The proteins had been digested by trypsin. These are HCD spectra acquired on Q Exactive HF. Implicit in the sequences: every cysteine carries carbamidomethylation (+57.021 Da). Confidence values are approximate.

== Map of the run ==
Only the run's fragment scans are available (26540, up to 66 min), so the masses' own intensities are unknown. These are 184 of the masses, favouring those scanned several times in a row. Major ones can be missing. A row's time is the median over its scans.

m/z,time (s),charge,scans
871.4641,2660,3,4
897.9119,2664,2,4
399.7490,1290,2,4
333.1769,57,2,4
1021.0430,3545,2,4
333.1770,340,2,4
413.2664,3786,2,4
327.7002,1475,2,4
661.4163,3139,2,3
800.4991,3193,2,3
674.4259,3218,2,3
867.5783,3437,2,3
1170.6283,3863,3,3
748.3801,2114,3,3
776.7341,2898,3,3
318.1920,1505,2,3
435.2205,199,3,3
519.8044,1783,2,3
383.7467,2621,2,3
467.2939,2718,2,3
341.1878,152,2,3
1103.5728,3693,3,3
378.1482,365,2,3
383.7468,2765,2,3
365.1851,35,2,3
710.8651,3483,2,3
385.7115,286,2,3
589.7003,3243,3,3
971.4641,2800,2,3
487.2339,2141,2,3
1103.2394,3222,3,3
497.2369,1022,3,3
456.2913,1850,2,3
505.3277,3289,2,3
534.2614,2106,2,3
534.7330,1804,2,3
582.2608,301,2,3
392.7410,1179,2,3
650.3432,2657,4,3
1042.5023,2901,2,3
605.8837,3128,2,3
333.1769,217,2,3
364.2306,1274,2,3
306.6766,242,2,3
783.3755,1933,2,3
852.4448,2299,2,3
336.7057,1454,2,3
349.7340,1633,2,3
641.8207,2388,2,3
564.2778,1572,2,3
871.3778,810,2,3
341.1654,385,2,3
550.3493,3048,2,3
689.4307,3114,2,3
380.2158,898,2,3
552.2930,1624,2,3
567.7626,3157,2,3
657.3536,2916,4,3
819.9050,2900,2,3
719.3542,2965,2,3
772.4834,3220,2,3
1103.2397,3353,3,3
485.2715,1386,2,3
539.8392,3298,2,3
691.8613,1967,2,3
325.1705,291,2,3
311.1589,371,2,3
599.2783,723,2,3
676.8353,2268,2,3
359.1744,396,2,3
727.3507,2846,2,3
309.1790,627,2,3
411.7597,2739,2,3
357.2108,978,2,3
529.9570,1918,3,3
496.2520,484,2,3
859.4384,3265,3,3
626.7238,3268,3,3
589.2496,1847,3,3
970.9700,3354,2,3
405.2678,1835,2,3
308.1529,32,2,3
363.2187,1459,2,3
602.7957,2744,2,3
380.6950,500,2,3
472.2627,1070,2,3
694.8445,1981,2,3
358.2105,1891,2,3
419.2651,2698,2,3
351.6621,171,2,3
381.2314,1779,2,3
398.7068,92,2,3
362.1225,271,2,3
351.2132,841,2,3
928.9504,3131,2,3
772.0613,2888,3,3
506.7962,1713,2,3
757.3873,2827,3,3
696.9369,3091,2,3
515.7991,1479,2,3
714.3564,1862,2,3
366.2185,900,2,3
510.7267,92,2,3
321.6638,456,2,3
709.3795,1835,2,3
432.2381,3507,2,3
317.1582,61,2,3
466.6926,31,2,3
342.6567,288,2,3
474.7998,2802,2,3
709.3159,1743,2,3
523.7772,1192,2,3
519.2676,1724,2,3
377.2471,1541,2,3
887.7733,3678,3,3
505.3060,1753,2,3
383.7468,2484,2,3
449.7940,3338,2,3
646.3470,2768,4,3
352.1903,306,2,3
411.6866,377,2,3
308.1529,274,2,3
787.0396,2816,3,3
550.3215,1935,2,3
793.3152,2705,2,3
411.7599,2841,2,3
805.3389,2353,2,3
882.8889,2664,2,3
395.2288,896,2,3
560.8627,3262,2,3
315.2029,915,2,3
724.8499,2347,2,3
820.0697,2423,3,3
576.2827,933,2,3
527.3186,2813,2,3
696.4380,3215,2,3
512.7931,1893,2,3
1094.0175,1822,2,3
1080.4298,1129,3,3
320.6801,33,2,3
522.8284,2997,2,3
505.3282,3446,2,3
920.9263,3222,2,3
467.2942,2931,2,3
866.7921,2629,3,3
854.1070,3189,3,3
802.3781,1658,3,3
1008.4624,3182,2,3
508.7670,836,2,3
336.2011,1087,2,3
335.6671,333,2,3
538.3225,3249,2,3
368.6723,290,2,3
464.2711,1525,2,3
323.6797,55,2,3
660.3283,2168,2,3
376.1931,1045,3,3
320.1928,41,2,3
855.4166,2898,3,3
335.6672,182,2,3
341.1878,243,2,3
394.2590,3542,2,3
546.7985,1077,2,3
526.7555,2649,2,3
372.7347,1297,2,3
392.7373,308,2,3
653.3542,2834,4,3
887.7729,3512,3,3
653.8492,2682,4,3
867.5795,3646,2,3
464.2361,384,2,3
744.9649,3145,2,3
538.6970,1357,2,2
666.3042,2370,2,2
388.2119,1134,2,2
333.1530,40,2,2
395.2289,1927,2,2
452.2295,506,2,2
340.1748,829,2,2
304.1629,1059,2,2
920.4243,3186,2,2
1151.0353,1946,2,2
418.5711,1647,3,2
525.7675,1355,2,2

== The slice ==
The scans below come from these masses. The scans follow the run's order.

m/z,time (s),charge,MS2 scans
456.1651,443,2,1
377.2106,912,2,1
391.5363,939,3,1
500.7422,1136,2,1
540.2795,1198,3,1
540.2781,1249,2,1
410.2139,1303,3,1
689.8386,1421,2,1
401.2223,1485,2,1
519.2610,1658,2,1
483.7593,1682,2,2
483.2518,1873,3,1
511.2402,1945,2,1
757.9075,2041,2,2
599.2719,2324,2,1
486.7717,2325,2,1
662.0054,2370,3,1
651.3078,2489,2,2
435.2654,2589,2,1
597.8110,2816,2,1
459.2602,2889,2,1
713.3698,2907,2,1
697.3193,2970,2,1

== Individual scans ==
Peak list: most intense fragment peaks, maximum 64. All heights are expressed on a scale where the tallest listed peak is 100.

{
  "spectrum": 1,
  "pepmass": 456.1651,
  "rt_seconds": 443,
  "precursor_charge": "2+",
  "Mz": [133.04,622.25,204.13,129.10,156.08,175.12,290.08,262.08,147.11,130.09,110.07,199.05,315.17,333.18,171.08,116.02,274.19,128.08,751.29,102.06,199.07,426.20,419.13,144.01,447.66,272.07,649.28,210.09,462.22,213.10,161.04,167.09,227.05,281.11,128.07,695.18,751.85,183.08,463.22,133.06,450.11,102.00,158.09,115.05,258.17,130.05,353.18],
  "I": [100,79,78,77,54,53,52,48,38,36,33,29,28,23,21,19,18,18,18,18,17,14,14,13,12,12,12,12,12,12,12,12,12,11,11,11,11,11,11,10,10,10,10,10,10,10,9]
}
Peptide: CECEEGK (confidence 0.99)
Peak assignments: 102.06 = E immonium, 129.10 = y_1-H2O, 130.09 = y_1-NH3, 133.04 = a_1, 147.11 = y_1, 204.13 = y_2, 262.08 = a_2, 272.07 = b_2-H2O, 290.08 = b_2, 315.17 = y_3-H2O, 333.18 = y_3, 447.66 = prec-NH3++, 450.11 = b_3, 462.22 = y_4, 622.25 = y_5, 751.29 = y_6

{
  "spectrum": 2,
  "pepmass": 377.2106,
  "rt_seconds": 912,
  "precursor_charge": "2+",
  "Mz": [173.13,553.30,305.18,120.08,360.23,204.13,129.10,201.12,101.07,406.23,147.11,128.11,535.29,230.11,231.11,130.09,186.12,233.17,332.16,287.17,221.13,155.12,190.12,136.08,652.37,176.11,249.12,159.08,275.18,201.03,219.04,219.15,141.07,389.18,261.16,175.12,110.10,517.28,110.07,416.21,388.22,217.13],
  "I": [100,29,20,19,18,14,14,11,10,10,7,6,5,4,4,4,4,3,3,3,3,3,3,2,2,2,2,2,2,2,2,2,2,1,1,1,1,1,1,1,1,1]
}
Peptide: TVFTTGK (confidence 0.99)
Peak assignments: 120.08 = F immonium, 129.10 = y_1-H2O, 130.09 = y_1-NH3, 141.07 = internal TG-H2O, 147.11 = y_1, 159.08 = internal TG, 173.13 = a_2, 186.12 = y_2-H2O, 201.12 = b_2, 204.13 = y_2, 221.13 = internal FT-CO, 231.11 = internal FT-H2O, 249.12 = internal FT, 287.17 = y_3-H2O, 305.18 = y_3, 388.22 = y_4-H2O, 406.23 = y_4, 535.29 = y_5-H2O, 553.30 = y_5, 652.37 = y_6

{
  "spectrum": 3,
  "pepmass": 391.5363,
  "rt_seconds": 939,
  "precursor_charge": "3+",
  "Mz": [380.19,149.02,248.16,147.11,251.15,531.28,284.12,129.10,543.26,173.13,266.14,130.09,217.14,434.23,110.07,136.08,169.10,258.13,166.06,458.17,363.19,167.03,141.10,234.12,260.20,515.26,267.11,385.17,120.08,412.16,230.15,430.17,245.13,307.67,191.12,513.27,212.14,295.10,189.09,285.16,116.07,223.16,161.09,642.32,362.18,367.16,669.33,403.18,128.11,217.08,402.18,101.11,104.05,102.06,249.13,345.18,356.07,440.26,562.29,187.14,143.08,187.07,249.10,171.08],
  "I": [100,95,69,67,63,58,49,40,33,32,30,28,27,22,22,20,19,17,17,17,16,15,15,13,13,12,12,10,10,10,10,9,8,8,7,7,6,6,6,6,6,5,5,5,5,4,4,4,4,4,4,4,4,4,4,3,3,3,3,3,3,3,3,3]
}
Peptide: IHEYVPADTK (confidence 0.99)
Peak assignments: 101.11 = K immonium, 102.06 = E immonium, 110.07 = H immonium, 116.07 = y_2-NH3++, 129.10 = y_1-H2O, 130.09 = y_1-NH3, 136.08 = Y immonium, 141.10 = internal PA-CO, 147.11 = y_1, 169.10 = internal PA, 187.07 = internal AD, 189.09 = internal DT-CO, 217.08 = internal DT, 223.16 = a_2, 230.15 = y_2-H2O, 248.16 = y_2, 249.10 = internal HE-H2O, 251.15 = b_2, 266.14 = y_5++, 267.11 = internal HE, 284.12 = internal PAD, 345.18 = y_3-H2O, 362.18 = b_3-H2O, 363.19 = y_3, 380.19 = b_3, 385.17 = internal PADT, 412.16 = internal HEY-H2O, 430.17 = internal HEY, 434.23 = y_4, 513.27 = y_5-H2O, 515.26 = a_4, 531.28 = y_5, 543.26 = b_4, 642.32 = b_5

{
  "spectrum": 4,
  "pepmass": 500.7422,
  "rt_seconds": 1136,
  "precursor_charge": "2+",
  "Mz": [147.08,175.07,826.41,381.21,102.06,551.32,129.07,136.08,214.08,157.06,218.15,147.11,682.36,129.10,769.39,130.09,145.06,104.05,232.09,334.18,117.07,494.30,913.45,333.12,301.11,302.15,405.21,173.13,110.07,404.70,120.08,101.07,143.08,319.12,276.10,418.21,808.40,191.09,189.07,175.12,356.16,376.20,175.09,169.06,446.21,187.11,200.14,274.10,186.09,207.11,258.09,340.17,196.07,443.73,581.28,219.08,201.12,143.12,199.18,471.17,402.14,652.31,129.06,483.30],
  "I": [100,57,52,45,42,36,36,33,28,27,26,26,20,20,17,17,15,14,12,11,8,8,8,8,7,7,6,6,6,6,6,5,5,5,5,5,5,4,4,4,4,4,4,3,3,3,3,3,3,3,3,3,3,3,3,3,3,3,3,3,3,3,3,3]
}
Peptide: SSGSMGIYAK (confidence 0.99)
Peak assignments: 104.05 = M immonium, 117.07 = internal SG-CO, 129.10 = y_1-H2O, 130.09 = y_1-NH3, 136.08 = Y immonium, 145.06 = internal SG, 147.08 = a_2, 147.11 = y_1, 157.06 = b_2-H2O, 175.07 = b_2, 189.07 = internal MG, 191.09 = internal SM-CO, 200.14 = y_2-H2O, 201.12 = y_2-NH3, 214.08 = b_3-H2O, 218.15 = y_2, 219.08 = internal SM, 232.09 = b_3, 258.09 = internal GSM-H2O, 276.10 = internal GSM, 301.11 = b_4-H2O, 302.15 = internal MGI, 319.12 = b_4, 333.12 = internal GSMG, 334.18 = internal GIY, 376.20 = y_7-H2O++, 381.21 = y_3, 404.70 = y_8-H2O++, 405.21 = y_8-H2O++ isotope, 494.30 = y_4, 551.32 = y_5, 682.36 = y_6, 769.39 = y_7, 808.40 = y_8-H2O, 826.41 = y_8, 913.45 = y_9

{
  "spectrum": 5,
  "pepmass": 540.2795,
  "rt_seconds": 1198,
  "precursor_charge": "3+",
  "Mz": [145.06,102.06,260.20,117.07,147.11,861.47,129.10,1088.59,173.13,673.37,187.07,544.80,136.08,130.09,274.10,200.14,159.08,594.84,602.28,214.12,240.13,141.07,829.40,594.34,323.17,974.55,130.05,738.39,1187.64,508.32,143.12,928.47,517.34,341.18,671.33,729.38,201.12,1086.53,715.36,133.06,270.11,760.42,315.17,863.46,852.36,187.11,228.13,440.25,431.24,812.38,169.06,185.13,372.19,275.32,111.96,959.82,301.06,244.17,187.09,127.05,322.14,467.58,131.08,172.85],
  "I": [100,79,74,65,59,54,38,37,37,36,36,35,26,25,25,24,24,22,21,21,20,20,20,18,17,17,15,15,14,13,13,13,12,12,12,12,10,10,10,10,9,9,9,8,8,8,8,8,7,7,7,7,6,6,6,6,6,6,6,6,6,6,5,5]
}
Peptide: SGEGTVNITNEKD[Methyl]IK (confidence 0.65) or SGEGTVNITNEK[Methyl]DIK (confidence 0.25)
The peaks do not settle the modification site.
Peak assignments under the best match: 102.06 = E immonium, 117.07 = a_2, 127.05 = b_2-H2O, 129.10 = y_1-H2O, 130.09 = y_1-NH3, 131.08 = internal GT-CO, 141.07 = internal GT-H2O, 145.06 = b_2, 147.11 = y_1, 159.08 = internal GT, 169.06 = internal GE-H2O, 173.13 = internal TV-CO, 187.07 = internal GE, 200.14 = internal NI-CO, 201.12 = internal TV, 214.12 = internal VN, 228.13 = internal NI, 260.20 = y_2, 274.10 = b_3, 315.17 = internal TVN, 372.19 = internal NEK, 431.24 = y_7++, 517.34 = y_4, 544.80 = y_9++, 594.34 = y_10++, 594.84 = y_10++ isotope, 671.33 = b_13-H2O++, 673.37 = y_12++, 729.38 = y_13-NH3++, 760.42 = y_6, 861.47 = y_7, 974.55 = y_8, 1088.59 = y_9

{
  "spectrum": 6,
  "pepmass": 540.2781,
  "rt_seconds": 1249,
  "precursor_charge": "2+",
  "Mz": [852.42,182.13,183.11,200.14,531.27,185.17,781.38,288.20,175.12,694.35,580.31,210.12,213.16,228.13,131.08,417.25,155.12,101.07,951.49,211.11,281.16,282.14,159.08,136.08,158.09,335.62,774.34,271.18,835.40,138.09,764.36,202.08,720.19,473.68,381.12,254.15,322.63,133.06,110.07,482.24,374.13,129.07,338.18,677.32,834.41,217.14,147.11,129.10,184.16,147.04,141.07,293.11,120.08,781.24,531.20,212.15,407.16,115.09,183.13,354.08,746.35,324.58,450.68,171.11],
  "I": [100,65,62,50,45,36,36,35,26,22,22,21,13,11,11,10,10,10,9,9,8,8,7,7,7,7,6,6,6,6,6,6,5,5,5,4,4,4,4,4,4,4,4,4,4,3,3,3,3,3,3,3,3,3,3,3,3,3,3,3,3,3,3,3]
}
Peptide: QVASNYELR (confidence 0.99)
Peak assignments: 101.07 = a_1, 131.08 = internal AS-CO, 136.08 = Y immonium, 141.07 = internal AS-H2O, 158.09 = y_1-NH3, 159.08 = internal AS, 171.11 = internal VA, 175.12 = y_1, 200.14 = a_2, 202.08 = internal SN, 210.12 = b_2-H2O, 211.11 = b_2-NH3, 228.13 = b_2, 271.18 = a_3, 281.16 = b_3-H2O, 282.14 = b_3-NH3, 288.20 = y_2, 293.11 = internal YE, 407.16 = internal NYE, 417.25 = y_3, 482.24 = b_5-H2O, 531.27 = prec-H2O++, 580.31 = y_4, 677.32 = y_5-NH3, 694.35 = y_5, 764.36 = y_6-NH3, 774.34 = b_7-H2O, 781.38 = y_6, 834.41 = y_7-H2O, 835.40 = y_7-NH3, 852.42 = y_7, 951.49 = y_8

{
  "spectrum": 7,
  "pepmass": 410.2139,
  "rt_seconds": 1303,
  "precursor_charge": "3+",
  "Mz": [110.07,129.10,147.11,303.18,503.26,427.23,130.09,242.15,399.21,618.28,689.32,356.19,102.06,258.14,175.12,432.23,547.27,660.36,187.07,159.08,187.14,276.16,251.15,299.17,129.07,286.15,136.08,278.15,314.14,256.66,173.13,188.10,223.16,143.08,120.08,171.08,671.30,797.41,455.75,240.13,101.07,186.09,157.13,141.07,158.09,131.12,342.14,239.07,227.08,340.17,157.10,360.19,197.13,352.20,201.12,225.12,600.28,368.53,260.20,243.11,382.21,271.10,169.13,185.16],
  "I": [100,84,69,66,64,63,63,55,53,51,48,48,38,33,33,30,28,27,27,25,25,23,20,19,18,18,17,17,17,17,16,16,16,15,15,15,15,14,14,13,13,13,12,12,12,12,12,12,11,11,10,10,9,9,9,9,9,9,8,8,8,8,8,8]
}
Peptide: LQNAIADAEQR (confidence 0.99)
Peak assignments: 101.07 = Q immonium, 102.06 = E immonium, 158.09 = y_1-NH3, 175.12 = y_1, 225.12 = b_2-NH3, 242.15 = b_2, 286.15 = y_2-NH3, 299.17 = internal NAI, 303.18 = y_2, 314.14 = internal QNA, 356.19 = b_3, 427.23 = b_4, 503.26 = y_4, 600.28 = y_5-H2O, 618.28 = y_5, 671.30 = y_6-H2O, 689.32 = y_6, 797.41 = b_8

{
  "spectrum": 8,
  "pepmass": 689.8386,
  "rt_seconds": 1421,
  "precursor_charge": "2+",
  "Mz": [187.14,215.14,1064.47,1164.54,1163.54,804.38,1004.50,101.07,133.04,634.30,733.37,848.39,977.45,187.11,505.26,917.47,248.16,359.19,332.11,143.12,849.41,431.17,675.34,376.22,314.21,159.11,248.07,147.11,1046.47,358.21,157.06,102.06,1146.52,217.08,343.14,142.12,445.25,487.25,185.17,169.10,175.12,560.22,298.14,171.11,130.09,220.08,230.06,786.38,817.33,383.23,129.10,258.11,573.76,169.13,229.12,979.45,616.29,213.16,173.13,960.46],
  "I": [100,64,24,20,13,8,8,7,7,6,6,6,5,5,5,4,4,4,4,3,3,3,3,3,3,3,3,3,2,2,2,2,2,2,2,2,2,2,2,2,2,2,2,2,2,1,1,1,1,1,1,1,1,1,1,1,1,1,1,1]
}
Peptide: TICSIETENGVR (confidence 0.90)
Peak assignments: 102.06 = E immonium, 133.04 = C(cam) immonium, 175.12 = y_1, 187.14 = a_2, 215.14 = b_2, 220.08 = internal CS-CO, 230.06 = internal CS-H2O, 248.07 = internal CS, 445.25 = y_4, 573.76 = y_10-H2O++, 675.34 = y_6, 786.38 = y_7-H2O, 804.38 = y_7, 917.47 = y_8, 1004.50 = y_9, 1146.52 = y_10-H2O, 1164.54 = y_10

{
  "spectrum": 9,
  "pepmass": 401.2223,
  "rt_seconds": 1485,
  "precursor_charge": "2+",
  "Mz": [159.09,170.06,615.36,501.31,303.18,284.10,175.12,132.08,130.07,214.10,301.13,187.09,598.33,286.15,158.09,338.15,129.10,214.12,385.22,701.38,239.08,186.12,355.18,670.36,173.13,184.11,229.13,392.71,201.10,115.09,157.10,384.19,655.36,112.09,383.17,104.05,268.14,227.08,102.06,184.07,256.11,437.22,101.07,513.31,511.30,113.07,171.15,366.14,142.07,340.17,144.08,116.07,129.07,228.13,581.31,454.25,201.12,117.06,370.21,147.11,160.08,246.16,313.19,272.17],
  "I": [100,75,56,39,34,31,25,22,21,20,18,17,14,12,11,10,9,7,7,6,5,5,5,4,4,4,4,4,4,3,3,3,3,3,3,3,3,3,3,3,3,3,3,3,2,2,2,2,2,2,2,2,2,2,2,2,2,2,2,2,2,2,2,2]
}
Peptide: WNVVGAR (confidence 0.99)
Peak assignments: 101.07 = internal GA-CO, 112.09 = R-NH3 immonium, 129.07 = internal GA, 129.10 = internal VG-CO, 157.10 = internal VG, 158.09 = y_1-NH3, 159.09 = W immonium, 175.12 = y_1, 186.12 = internal NV-CO, 214.12 = internal NV, 228.13 = internal VGA, 229.13 = y_2-NH3, 246.16 = y_2, 284.10 = b_2-NH3, 286.15 = y_3-NH3, 301.13 = b_2, 303.18 = y_3, 313.19 = internal NVV, 370.21 = internal NVVG, 383.17 = b_3-NH3, 385.22 = y_4-NH3, 392.71 = prec-NH3++, 501.31 = y_5, 598.33 = y_6-NH3, 615.36 = y_6

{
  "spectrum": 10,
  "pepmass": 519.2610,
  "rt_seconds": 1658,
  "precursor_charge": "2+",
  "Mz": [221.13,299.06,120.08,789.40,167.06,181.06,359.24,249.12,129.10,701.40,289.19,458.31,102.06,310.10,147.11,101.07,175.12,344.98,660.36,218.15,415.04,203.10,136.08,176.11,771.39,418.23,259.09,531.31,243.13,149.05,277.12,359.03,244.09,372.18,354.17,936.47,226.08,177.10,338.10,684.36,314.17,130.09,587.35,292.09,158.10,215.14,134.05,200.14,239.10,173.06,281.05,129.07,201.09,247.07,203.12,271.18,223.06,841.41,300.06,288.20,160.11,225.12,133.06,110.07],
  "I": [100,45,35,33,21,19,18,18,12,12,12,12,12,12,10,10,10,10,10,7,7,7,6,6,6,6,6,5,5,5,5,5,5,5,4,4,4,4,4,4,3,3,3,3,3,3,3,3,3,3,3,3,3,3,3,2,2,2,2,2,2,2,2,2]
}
Peptide: TFEELEAAK (confidence 0.99)
Peak assignments: 102.06 = E immonium, 120.08 = F immonium, 129.10 = y_1-H2O, 130.09 = y_1-NH3, 147.11 = y_1, 200.14 = y_2-H2O, 201.09 = internal EA, 215.14 = internal EL-CO, 218.15 = y_2, 221.13 = a_2, 225.12 = internal EL-H2O, 243.13 = internal EL, 249.12 = b_2, 259.09 = internal EE, 271.18 = y_3-H2O, 277.12 = internal FE, 289.19 = y_3, 314.17 = internal LEA, 354.17 = internal EEL-H2O, 372.18 = internal EEL, 418.23 = y_4, 531.31 = y_5, 660.36 = y_6, 771.39 = y_7-H2O, 789.40 = y_7, 936.47 = y_8

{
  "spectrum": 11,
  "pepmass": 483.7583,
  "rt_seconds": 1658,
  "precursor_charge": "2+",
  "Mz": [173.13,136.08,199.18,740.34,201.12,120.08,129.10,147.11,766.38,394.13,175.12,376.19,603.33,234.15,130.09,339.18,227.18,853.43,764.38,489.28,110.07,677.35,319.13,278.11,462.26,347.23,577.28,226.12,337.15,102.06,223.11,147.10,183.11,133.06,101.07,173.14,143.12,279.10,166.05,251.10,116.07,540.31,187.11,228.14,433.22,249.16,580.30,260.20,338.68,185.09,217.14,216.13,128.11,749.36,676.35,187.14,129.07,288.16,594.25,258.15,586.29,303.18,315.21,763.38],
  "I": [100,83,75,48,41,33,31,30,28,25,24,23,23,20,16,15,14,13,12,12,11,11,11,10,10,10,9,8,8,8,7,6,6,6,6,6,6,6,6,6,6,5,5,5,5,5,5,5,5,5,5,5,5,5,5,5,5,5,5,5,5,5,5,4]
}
Peptide: no confident match

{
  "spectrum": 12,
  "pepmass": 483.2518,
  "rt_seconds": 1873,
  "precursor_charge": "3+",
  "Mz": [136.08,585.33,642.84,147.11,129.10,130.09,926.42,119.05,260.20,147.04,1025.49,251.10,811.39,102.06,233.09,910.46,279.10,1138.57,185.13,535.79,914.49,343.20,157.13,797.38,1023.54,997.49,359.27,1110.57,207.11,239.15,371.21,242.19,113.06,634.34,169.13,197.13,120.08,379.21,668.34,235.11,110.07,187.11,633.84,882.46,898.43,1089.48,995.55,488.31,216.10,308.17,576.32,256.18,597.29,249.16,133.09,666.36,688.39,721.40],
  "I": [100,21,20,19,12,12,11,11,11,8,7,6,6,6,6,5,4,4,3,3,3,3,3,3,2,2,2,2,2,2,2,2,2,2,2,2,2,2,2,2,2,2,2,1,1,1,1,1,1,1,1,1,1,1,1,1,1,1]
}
Peptide: YDVRPEAEEVLK (confidence 0.99)
Peak assignments: 102.06 = E immonium, 129.10 = y_1-H2O, 130.09 = y_1-NH3, 136.08 = Y immonium, 147.11 = y_1, 242.19 = y_2-H2O, 251.10 = a_2, 256.18 = internal VR, 260.20 = y_2, 279.10 = b_2, 359.27 = y_3, 371.21 = internal DVR, 488.31 = y_4, 535.79 = y_9++, 576.32 = y_10-H2O++, 585.33 = y_10++, 633.84 = y_11-H2O++, 634.34 = y_11-NH3++, 642.84 = y_11++, 688.39 = y_6, 914.49 = y_8, 1089.48 = b_9

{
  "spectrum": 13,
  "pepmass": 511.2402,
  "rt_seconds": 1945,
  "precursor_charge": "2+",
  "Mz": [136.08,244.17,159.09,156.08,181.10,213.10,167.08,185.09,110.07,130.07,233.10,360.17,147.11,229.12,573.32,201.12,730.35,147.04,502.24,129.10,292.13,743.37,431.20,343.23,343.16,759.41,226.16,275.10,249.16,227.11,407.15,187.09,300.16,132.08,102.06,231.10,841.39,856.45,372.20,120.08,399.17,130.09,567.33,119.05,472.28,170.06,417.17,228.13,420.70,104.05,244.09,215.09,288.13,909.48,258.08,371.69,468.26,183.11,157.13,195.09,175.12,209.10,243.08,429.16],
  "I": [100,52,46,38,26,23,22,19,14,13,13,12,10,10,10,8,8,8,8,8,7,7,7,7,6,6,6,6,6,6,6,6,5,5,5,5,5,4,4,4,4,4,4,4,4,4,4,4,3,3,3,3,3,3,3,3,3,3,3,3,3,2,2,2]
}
Peptide: YQDLAAFGH (confidence 0.99)
Peak assignments: 110.07 = H immonium, 120.08 = F immonium, 136.08 = Y immonium, 156.08 = y_1, 195.09 = y_2-H2O, 213.10 = y_2, 275.10 = b_2-NH3, 292.13 = b_2, 300.16 = internal DLA, 360.17 = y_3, 407.15 = b_3, 420.70 = y_8-H2O++, 431.20 = y_4, 502.24 = y_5, 730.35 = y_7, 841.39 = y_8-NH3

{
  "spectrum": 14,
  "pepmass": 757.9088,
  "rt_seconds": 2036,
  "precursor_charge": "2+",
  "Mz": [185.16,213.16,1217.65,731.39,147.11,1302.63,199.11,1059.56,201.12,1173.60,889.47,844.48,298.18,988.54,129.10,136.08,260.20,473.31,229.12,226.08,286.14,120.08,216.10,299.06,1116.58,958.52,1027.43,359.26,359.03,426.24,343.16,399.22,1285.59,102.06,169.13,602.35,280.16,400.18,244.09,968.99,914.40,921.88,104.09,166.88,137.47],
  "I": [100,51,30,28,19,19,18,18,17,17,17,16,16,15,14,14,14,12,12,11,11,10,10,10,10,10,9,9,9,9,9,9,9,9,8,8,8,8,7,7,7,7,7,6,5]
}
Peptide: IVENTNIEENVLK (confidence 0.99)
Peak assignments: 102.06 = E immonium, 129.10 = y_1-H2O, 147.11 = y_1, 185.16 = a_2, 201.12 = internal VE-CO, 213.16 = b_2, 216.10 = internal NT, 226.08 = internal EN-H2O, 229.12 = internal VE, 244.09 = internal EN, 260.20 = y_2, 343.16 = internal VEN, 359.26 = y_3, 473.31 = y_4, 602.35 = y_5, 731.39 = y_6, 844.48 = y_7, 958.52 = y_8, 1059.56 = y_9, 1173.60 = y_10

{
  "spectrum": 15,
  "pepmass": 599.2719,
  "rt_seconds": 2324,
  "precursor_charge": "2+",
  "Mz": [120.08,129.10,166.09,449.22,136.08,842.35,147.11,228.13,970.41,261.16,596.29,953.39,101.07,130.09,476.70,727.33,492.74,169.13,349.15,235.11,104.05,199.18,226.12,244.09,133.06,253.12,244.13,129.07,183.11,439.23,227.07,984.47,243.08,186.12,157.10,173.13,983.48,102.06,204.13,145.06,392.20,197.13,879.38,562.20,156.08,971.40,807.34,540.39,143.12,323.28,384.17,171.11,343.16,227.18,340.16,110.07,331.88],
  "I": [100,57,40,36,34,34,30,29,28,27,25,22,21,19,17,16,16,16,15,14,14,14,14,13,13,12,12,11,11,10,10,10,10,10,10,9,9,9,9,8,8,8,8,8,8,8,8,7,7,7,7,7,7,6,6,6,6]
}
Peptide: AGVQDMFGMNK (confidence 0.99)
Peak assignments: 101.07 = a_2, 104.05 = M immonium, 120.08 = F immonium, 129.07 = b_2, 129.10 = y_1-H2O, 130.09 = y_1-NH3, 147.11 = y_1, 157.10 = internal GV, 228.13 = b_3, 244.09 = internal QD, 244.13 = y_2-NH3, 261.16 = y_2, 343.16 = internal VQD, 392.20 = y_3, 449.22 = y_4, 476.70 = y_8-H2O++, 596.29 = y_5, 727.33 = y_6, 842.35 = y_7, 953.39 = y_8-NH3, 970.41 = y_8

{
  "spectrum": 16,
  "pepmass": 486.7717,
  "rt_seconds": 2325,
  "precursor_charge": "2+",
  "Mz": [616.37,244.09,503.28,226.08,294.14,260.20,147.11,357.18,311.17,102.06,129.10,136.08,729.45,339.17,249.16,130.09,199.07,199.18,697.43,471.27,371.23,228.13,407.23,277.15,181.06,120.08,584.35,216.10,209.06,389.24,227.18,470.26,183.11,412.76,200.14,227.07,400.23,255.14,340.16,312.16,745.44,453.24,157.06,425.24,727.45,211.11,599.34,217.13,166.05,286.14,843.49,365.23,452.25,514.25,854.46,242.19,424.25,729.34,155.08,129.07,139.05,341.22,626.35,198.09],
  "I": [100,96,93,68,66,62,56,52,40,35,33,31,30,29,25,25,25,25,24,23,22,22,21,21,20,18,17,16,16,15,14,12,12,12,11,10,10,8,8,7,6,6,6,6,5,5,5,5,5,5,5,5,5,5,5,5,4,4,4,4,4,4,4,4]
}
Peptide: ENILNELK (confidence 0.99)
Peak assignments: 102.06 = a_1, 129.10 = y_1-H2O, 130.09 = y_1-NH3, 147.11 = y_1, 199.18 = internal IL-CO, 200.14 = internal NI-CO, 216.10 = a_2, 226.08 = b_2-H2O, 227.07 = b_2-NH3, 227.18 = internal IL, 228.13 = internal NI, 242.19 = y_2-H2O, 244.09 = b_2, 260.20 = y_2, 339.17 = b_3-H2O, 341.22 = internal NIL, 357.18 = b_3, 365.23 = y_6++, 371.23 = y_3-H2O, 389.24 = y_3, 452.25 = b_4-H2O, 453.24 = b_4-NH3, 470.26 = b_4, 503.28 = y_4, 599.34 = y_5-NH3, 616.37 = y_5, 729.45 = y_6, 843.49 = y_7

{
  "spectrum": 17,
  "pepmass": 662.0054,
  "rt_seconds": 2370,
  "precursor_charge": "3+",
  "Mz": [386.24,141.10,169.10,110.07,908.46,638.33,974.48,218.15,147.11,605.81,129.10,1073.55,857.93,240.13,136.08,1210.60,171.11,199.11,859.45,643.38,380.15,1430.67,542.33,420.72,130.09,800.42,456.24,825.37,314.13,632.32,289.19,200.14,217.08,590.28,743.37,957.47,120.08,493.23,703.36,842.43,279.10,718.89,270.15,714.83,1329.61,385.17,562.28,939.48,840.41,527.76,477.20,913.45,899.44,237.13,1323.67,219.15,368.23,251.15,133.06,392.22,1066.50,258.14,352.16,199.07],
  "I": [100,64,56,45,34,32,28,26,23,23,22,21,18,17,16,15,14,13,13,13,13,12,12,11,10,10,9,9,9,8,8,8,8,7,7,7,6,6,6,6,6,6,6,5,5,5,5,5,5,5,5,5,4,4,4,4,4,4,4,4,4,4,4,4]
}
Peptide: APTDYLLHVDSETGVPAAK (confidence 0.99)
Peak assignments: 110.07 = H immonium, 129.10 = y_1-H2O, 130.09 = y_1-NH3, 136.08 = Y immonium, 141.10 = a_2, 147.11 = y_1, 169.10 = b_2, 171.11 = internal PT-CO, 199.07 = internal TD-H2O, 199.11 = internal PT, 200.14 = y_2-H2O, 217.08 = internal TD, 218.15 = y_2, 237.13 = internal HV, 240.13 = internal PAA, 251.15 = internal LH, 258.14 = internal TGV, 270.15 = b_3, 279.10 = internal DY, 289.19 = y_3, 314.13 = internal PTD, 352.16 = internal HVD, 368.23 = y_4-H2O, 380.15 = internal TDY, 385.17 = b_4, 386.24 = y_4, 456.24 = b_8++, 477.20 = internal PTDY, 493.23 = internal TDYL, 542.33 = y_6, 590.28 = internal PTDYL, 605.81 = y_12++, 638.33 = y_18+++, 643.38 = y_7, 703.36 = internal PTDYLL, 718.89 = y_14++, 800.42 = y_15++, 842.43 = y_9-NH3, 857.93 = y_16++, 859.45 = y_9, 908.46 = y_17++, 974.48 = y_10, 1073.55 = y_11, 1210.60 = y_12

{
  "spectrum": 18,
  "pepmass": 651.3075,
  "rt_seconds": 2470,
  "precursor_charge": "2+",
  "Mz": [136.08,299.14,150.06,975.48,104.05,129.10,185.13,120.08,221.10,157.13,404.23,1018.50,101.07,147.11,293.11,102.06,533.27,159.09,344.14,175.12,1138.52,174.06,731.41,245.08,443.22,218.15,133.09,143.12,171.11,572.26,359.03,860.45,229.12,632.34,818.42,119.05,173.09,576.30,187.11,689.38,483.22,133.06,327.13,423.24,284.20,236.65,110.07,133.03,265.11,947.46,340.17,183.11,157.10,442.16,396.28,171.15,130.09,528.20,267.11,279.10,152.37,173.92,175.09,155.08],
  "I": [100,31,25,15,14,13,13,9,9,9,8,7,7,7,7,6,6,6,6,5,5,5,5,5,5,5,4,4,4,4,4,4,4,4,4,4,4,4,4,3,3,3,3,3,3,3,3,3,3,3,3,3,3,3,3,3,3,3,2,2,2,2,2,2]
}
Peptide: YYDEVVEWAK (confidence 0.99)
Peak assignments: 102.06 = E immonium, 129.10 = y_1-H2O, 130.09 = y_1-NH3, 136.08 = Y immonium, 147.11 = y_1, 159.09 = W immonium, 218.15 = y_2, 229.12 = internal EV, 245.08 = internal DE, 279.10 = internal YD, 299.14 = a_2, 327.13 = b_2, 344.14 = internal DEV, 404.23 = y_3, 442.16 = b_3, 443.22 = internal DEVV, 533.27 = y_4, 632.34 = y_5, 731.41 = y_6, 860.45 = y_7, 975.48 = y_8, 1138.52 = y_9

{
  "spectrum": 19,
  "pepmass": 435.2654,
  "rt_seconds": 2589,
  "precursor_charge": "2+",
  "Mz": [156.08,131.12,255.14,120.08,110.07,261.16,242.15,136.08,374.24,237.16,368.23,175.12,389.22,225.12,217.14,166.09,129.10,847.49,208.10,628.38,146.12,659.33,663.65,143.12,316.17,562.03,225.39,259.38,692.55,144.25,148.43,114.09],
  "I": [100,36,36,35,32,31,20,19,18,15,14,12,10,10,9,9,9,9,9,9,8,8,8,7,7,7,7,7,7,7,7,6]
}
Peptide: IQFIIVH (confidence 0.98)
Peak assignments: 110.07 = H immonium, 120.08 = F immonium, 156.08 = y_1, 225.12 = b_2-NH3, 242.15 = b_2, 255.14 = y_2, 261.16 = internal FI, 368.23 = y_3, 374.24 = internal FII, 389.22 = b_3, 628.38 = y_5

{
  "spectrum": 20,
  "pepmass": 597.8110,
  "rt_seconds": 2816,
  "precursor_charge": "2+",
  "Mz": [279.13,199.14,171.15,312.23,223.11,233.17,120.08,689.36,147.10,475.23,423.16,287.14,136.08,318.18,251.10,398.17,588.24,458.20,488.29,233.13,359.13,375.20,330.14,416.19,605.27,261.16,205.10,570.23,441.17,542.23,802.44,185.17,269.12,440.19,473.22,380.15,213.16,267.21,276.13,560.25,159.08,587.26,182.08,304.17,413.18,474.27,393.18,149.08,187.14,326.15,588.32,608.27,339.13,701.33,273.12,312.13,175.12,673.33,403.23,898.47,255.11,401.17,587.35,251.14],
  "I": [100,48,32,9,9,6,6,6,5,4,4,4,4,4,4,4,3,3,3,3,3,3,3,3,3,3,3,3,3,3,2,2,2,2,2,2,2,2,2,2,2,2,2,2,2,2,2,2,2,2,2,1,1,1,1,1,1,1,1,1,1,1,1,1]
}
Peptide: VVIFGAGTGNPY (confidence 0.99)
Peak assignments: 120.08 = F immonium, 136.08 = Y immonium, 159.08 = internal GT, 171.15 = a_2, 182.08 = y_1, 185.17 = internal VI-CO, 199.14 = b_2, 205.10 = internal FG, 213.16 = internal VI, 233.17 = internal IF-CO, 255.11 = internal TGN-H2O, 261.16 = internal IF, 269.12 = internal GNP, 273.12 = internal TGN, 276.13 = internal FGA, 279.13 = y_2, 287.14 = internal GAGT, 312.23 = b_3, 318.18 = internal IFG, 330.14 = internal GTGN, 393.18 = y_3, 587.35 = b_6, 608.27 = y_6, 802.44 = b_9, 898.47 = b_10-H2O

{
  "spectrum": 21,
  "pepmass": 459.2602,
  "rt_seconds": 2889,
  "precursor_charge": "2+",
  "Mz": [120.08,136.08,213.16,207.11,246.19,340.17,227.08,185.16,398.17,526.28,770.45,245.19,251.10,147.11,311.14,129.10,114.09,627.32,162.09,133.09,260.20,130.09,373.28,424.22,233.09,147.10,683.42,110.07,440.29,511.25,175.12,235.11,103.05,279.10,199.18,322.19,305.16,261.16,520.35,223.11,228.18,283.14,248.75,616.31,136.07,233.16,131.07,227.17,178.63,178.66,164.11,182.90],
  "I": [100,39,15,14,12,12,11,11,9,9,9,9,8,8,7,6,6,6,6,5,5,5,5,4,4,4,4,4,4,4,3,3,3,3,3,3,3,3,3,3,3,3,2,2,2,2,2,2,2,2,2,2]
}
Peptide: FSYFLIK (confidence 0.99)
Peak assignments: 120.08 = F immonium, 129.10 = y_1-H2O, 130.09 = y_1-NH3, 136.08 = Y immonium, 147.11 = y_1, 199.18 = internal LI-CO, 207.11 = a_2, 223.11 = internal SY-CO, 227.17 = internal LI, 233.09 = internal SY-H2O, 233.16 = internal FL-CO, 235.11 = b_2, 251.10 = internal SY, 260.20 = y_2, 261.16 = internal FL, 283.14 = internal YF-CO, 311.14 = internal YF, 373.28 = y_3, 398.17 = b_3, 424.22 = internal YFL, 511.25 = internal SYFL, 520.35 = y_4, 683.42 = y_5, 770.45 = y_6

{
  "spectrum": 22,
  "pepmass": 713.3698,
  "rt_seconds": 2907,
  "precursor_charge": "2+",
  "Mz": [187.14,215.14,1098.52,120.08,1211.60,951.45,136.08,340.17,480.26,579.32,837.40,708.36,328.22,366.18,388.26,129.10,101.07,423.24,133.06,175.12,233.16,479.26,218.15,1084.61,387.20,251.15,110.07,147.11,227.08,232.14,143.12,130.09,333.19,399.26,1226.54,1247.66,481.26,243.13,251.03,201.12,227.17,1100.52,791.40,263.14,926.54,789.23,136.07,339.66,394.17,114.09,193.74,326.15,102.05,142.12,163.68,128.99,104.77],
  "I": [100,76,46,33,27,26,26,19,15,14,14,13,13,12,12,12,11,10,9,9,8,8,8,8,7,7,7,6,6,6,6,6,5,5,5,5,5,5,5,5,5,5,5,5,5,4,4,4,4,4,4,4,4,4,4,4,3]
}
Peptide: TIIFNEEVFTGR (confidence 0.99)
Peak assignments: 102.05 = E immonium, 120.08 = F immonium, 175.12 = y_1, 187.14 = a_2, 215.14 = b_2, 227.17 = internal II, 232.14 = y_2, 328.22 = b_3, 333.19 = y_3, 480.26 = y_4, 579.32 = y_5, 708.36 = y_6, 837.40 = y_7, 951.45 = y_8, 1098.52 = y_9, 1211.60 = y_10

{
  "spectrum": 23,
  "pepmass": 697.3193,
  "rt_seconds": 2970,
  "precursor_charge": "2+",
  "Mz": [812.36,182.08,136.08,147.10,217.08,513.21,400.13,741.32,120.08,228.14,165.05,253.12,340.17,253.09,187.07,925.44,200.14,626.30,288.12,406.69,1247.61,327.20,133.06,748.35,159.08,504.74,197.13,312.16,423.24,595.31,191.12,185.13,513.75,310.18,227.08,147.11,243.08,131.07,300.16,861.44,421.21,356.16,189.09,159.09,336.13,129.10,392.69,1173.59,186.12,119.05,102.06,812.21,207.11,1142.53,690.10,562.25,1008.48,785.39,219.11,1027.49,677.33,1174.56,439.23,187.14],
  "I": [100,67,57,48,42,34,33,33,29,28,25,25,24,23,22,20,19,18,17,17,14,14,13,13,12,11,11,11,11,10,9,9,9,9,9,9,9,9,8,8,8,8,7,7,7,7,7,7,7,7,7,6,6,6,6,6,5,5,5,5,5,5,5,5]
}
Peptide: DHM[Oxidation]ILDALTDAY (confidence 0.99)
Peak assignments: 136.08 = Y immonium, 159.08 = internal DA-CO, 182.08 = y_1, 185.13 = internal AL, 187.07 = internal DA, 189.09 = internal TD-CO, 217.08 = internal TD, 253.09 = b_2, 253.12 = y_2, 288.12 = internal TDA, 300.16 = internal LDA, 336.13 = b_3-CH4SO, 400.13 = b_3, 406.69 = b_7++, 504.74 = b_9-H2O++, 513.21 = b_4, 513.75 = b_9++, 562.25 = b_10-H2O++, 626.30 = b_5, 677.33 = b_6-CH4SO, 741.32 = b_6, 812.36 = b_7, 861.44 = b_8-CH4SO, 925.44 = b_8, 1008.48 = b_9-H2O

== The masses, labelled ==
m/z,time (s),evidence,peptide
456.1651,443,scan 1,CECEEGK
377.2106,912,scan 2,TVFTTGK
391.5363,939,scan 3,IHEYVPADTK
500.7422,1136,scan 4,SSGSMGIYAK
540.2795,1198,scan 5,SGEGTVNITNEKD[Methyl]IK (site uncertain)
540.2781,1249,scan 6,QVASNYELR
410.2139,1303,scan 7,LQNAIADAEQR
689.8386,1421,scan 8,TICSIETENGVR
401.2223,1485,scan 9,WNVVGAR
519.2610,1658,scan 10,TFEELEAAK
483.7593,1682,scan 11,unlabelled
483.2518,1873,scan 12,YDVRPEAEEVLK
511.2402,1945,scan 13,YQDLAAFGH
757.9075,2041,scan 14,IVENTNIEENVLK
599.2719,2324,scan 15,AGVQDMFGMNK
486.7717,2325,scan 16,ENILNELK
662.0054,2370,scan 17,APTDYLLHVDSETGVPAAK
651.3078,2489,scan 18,YYDEVVEWAK
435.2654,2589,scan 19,IQFIIVH
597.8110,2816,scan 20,VVIFGAGTGNPY
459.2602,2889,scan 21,FSYFLIK
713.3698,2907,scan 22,TIIFNEEVFTGR
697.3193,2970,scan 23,DHM[Oxidation]ILDALTDAY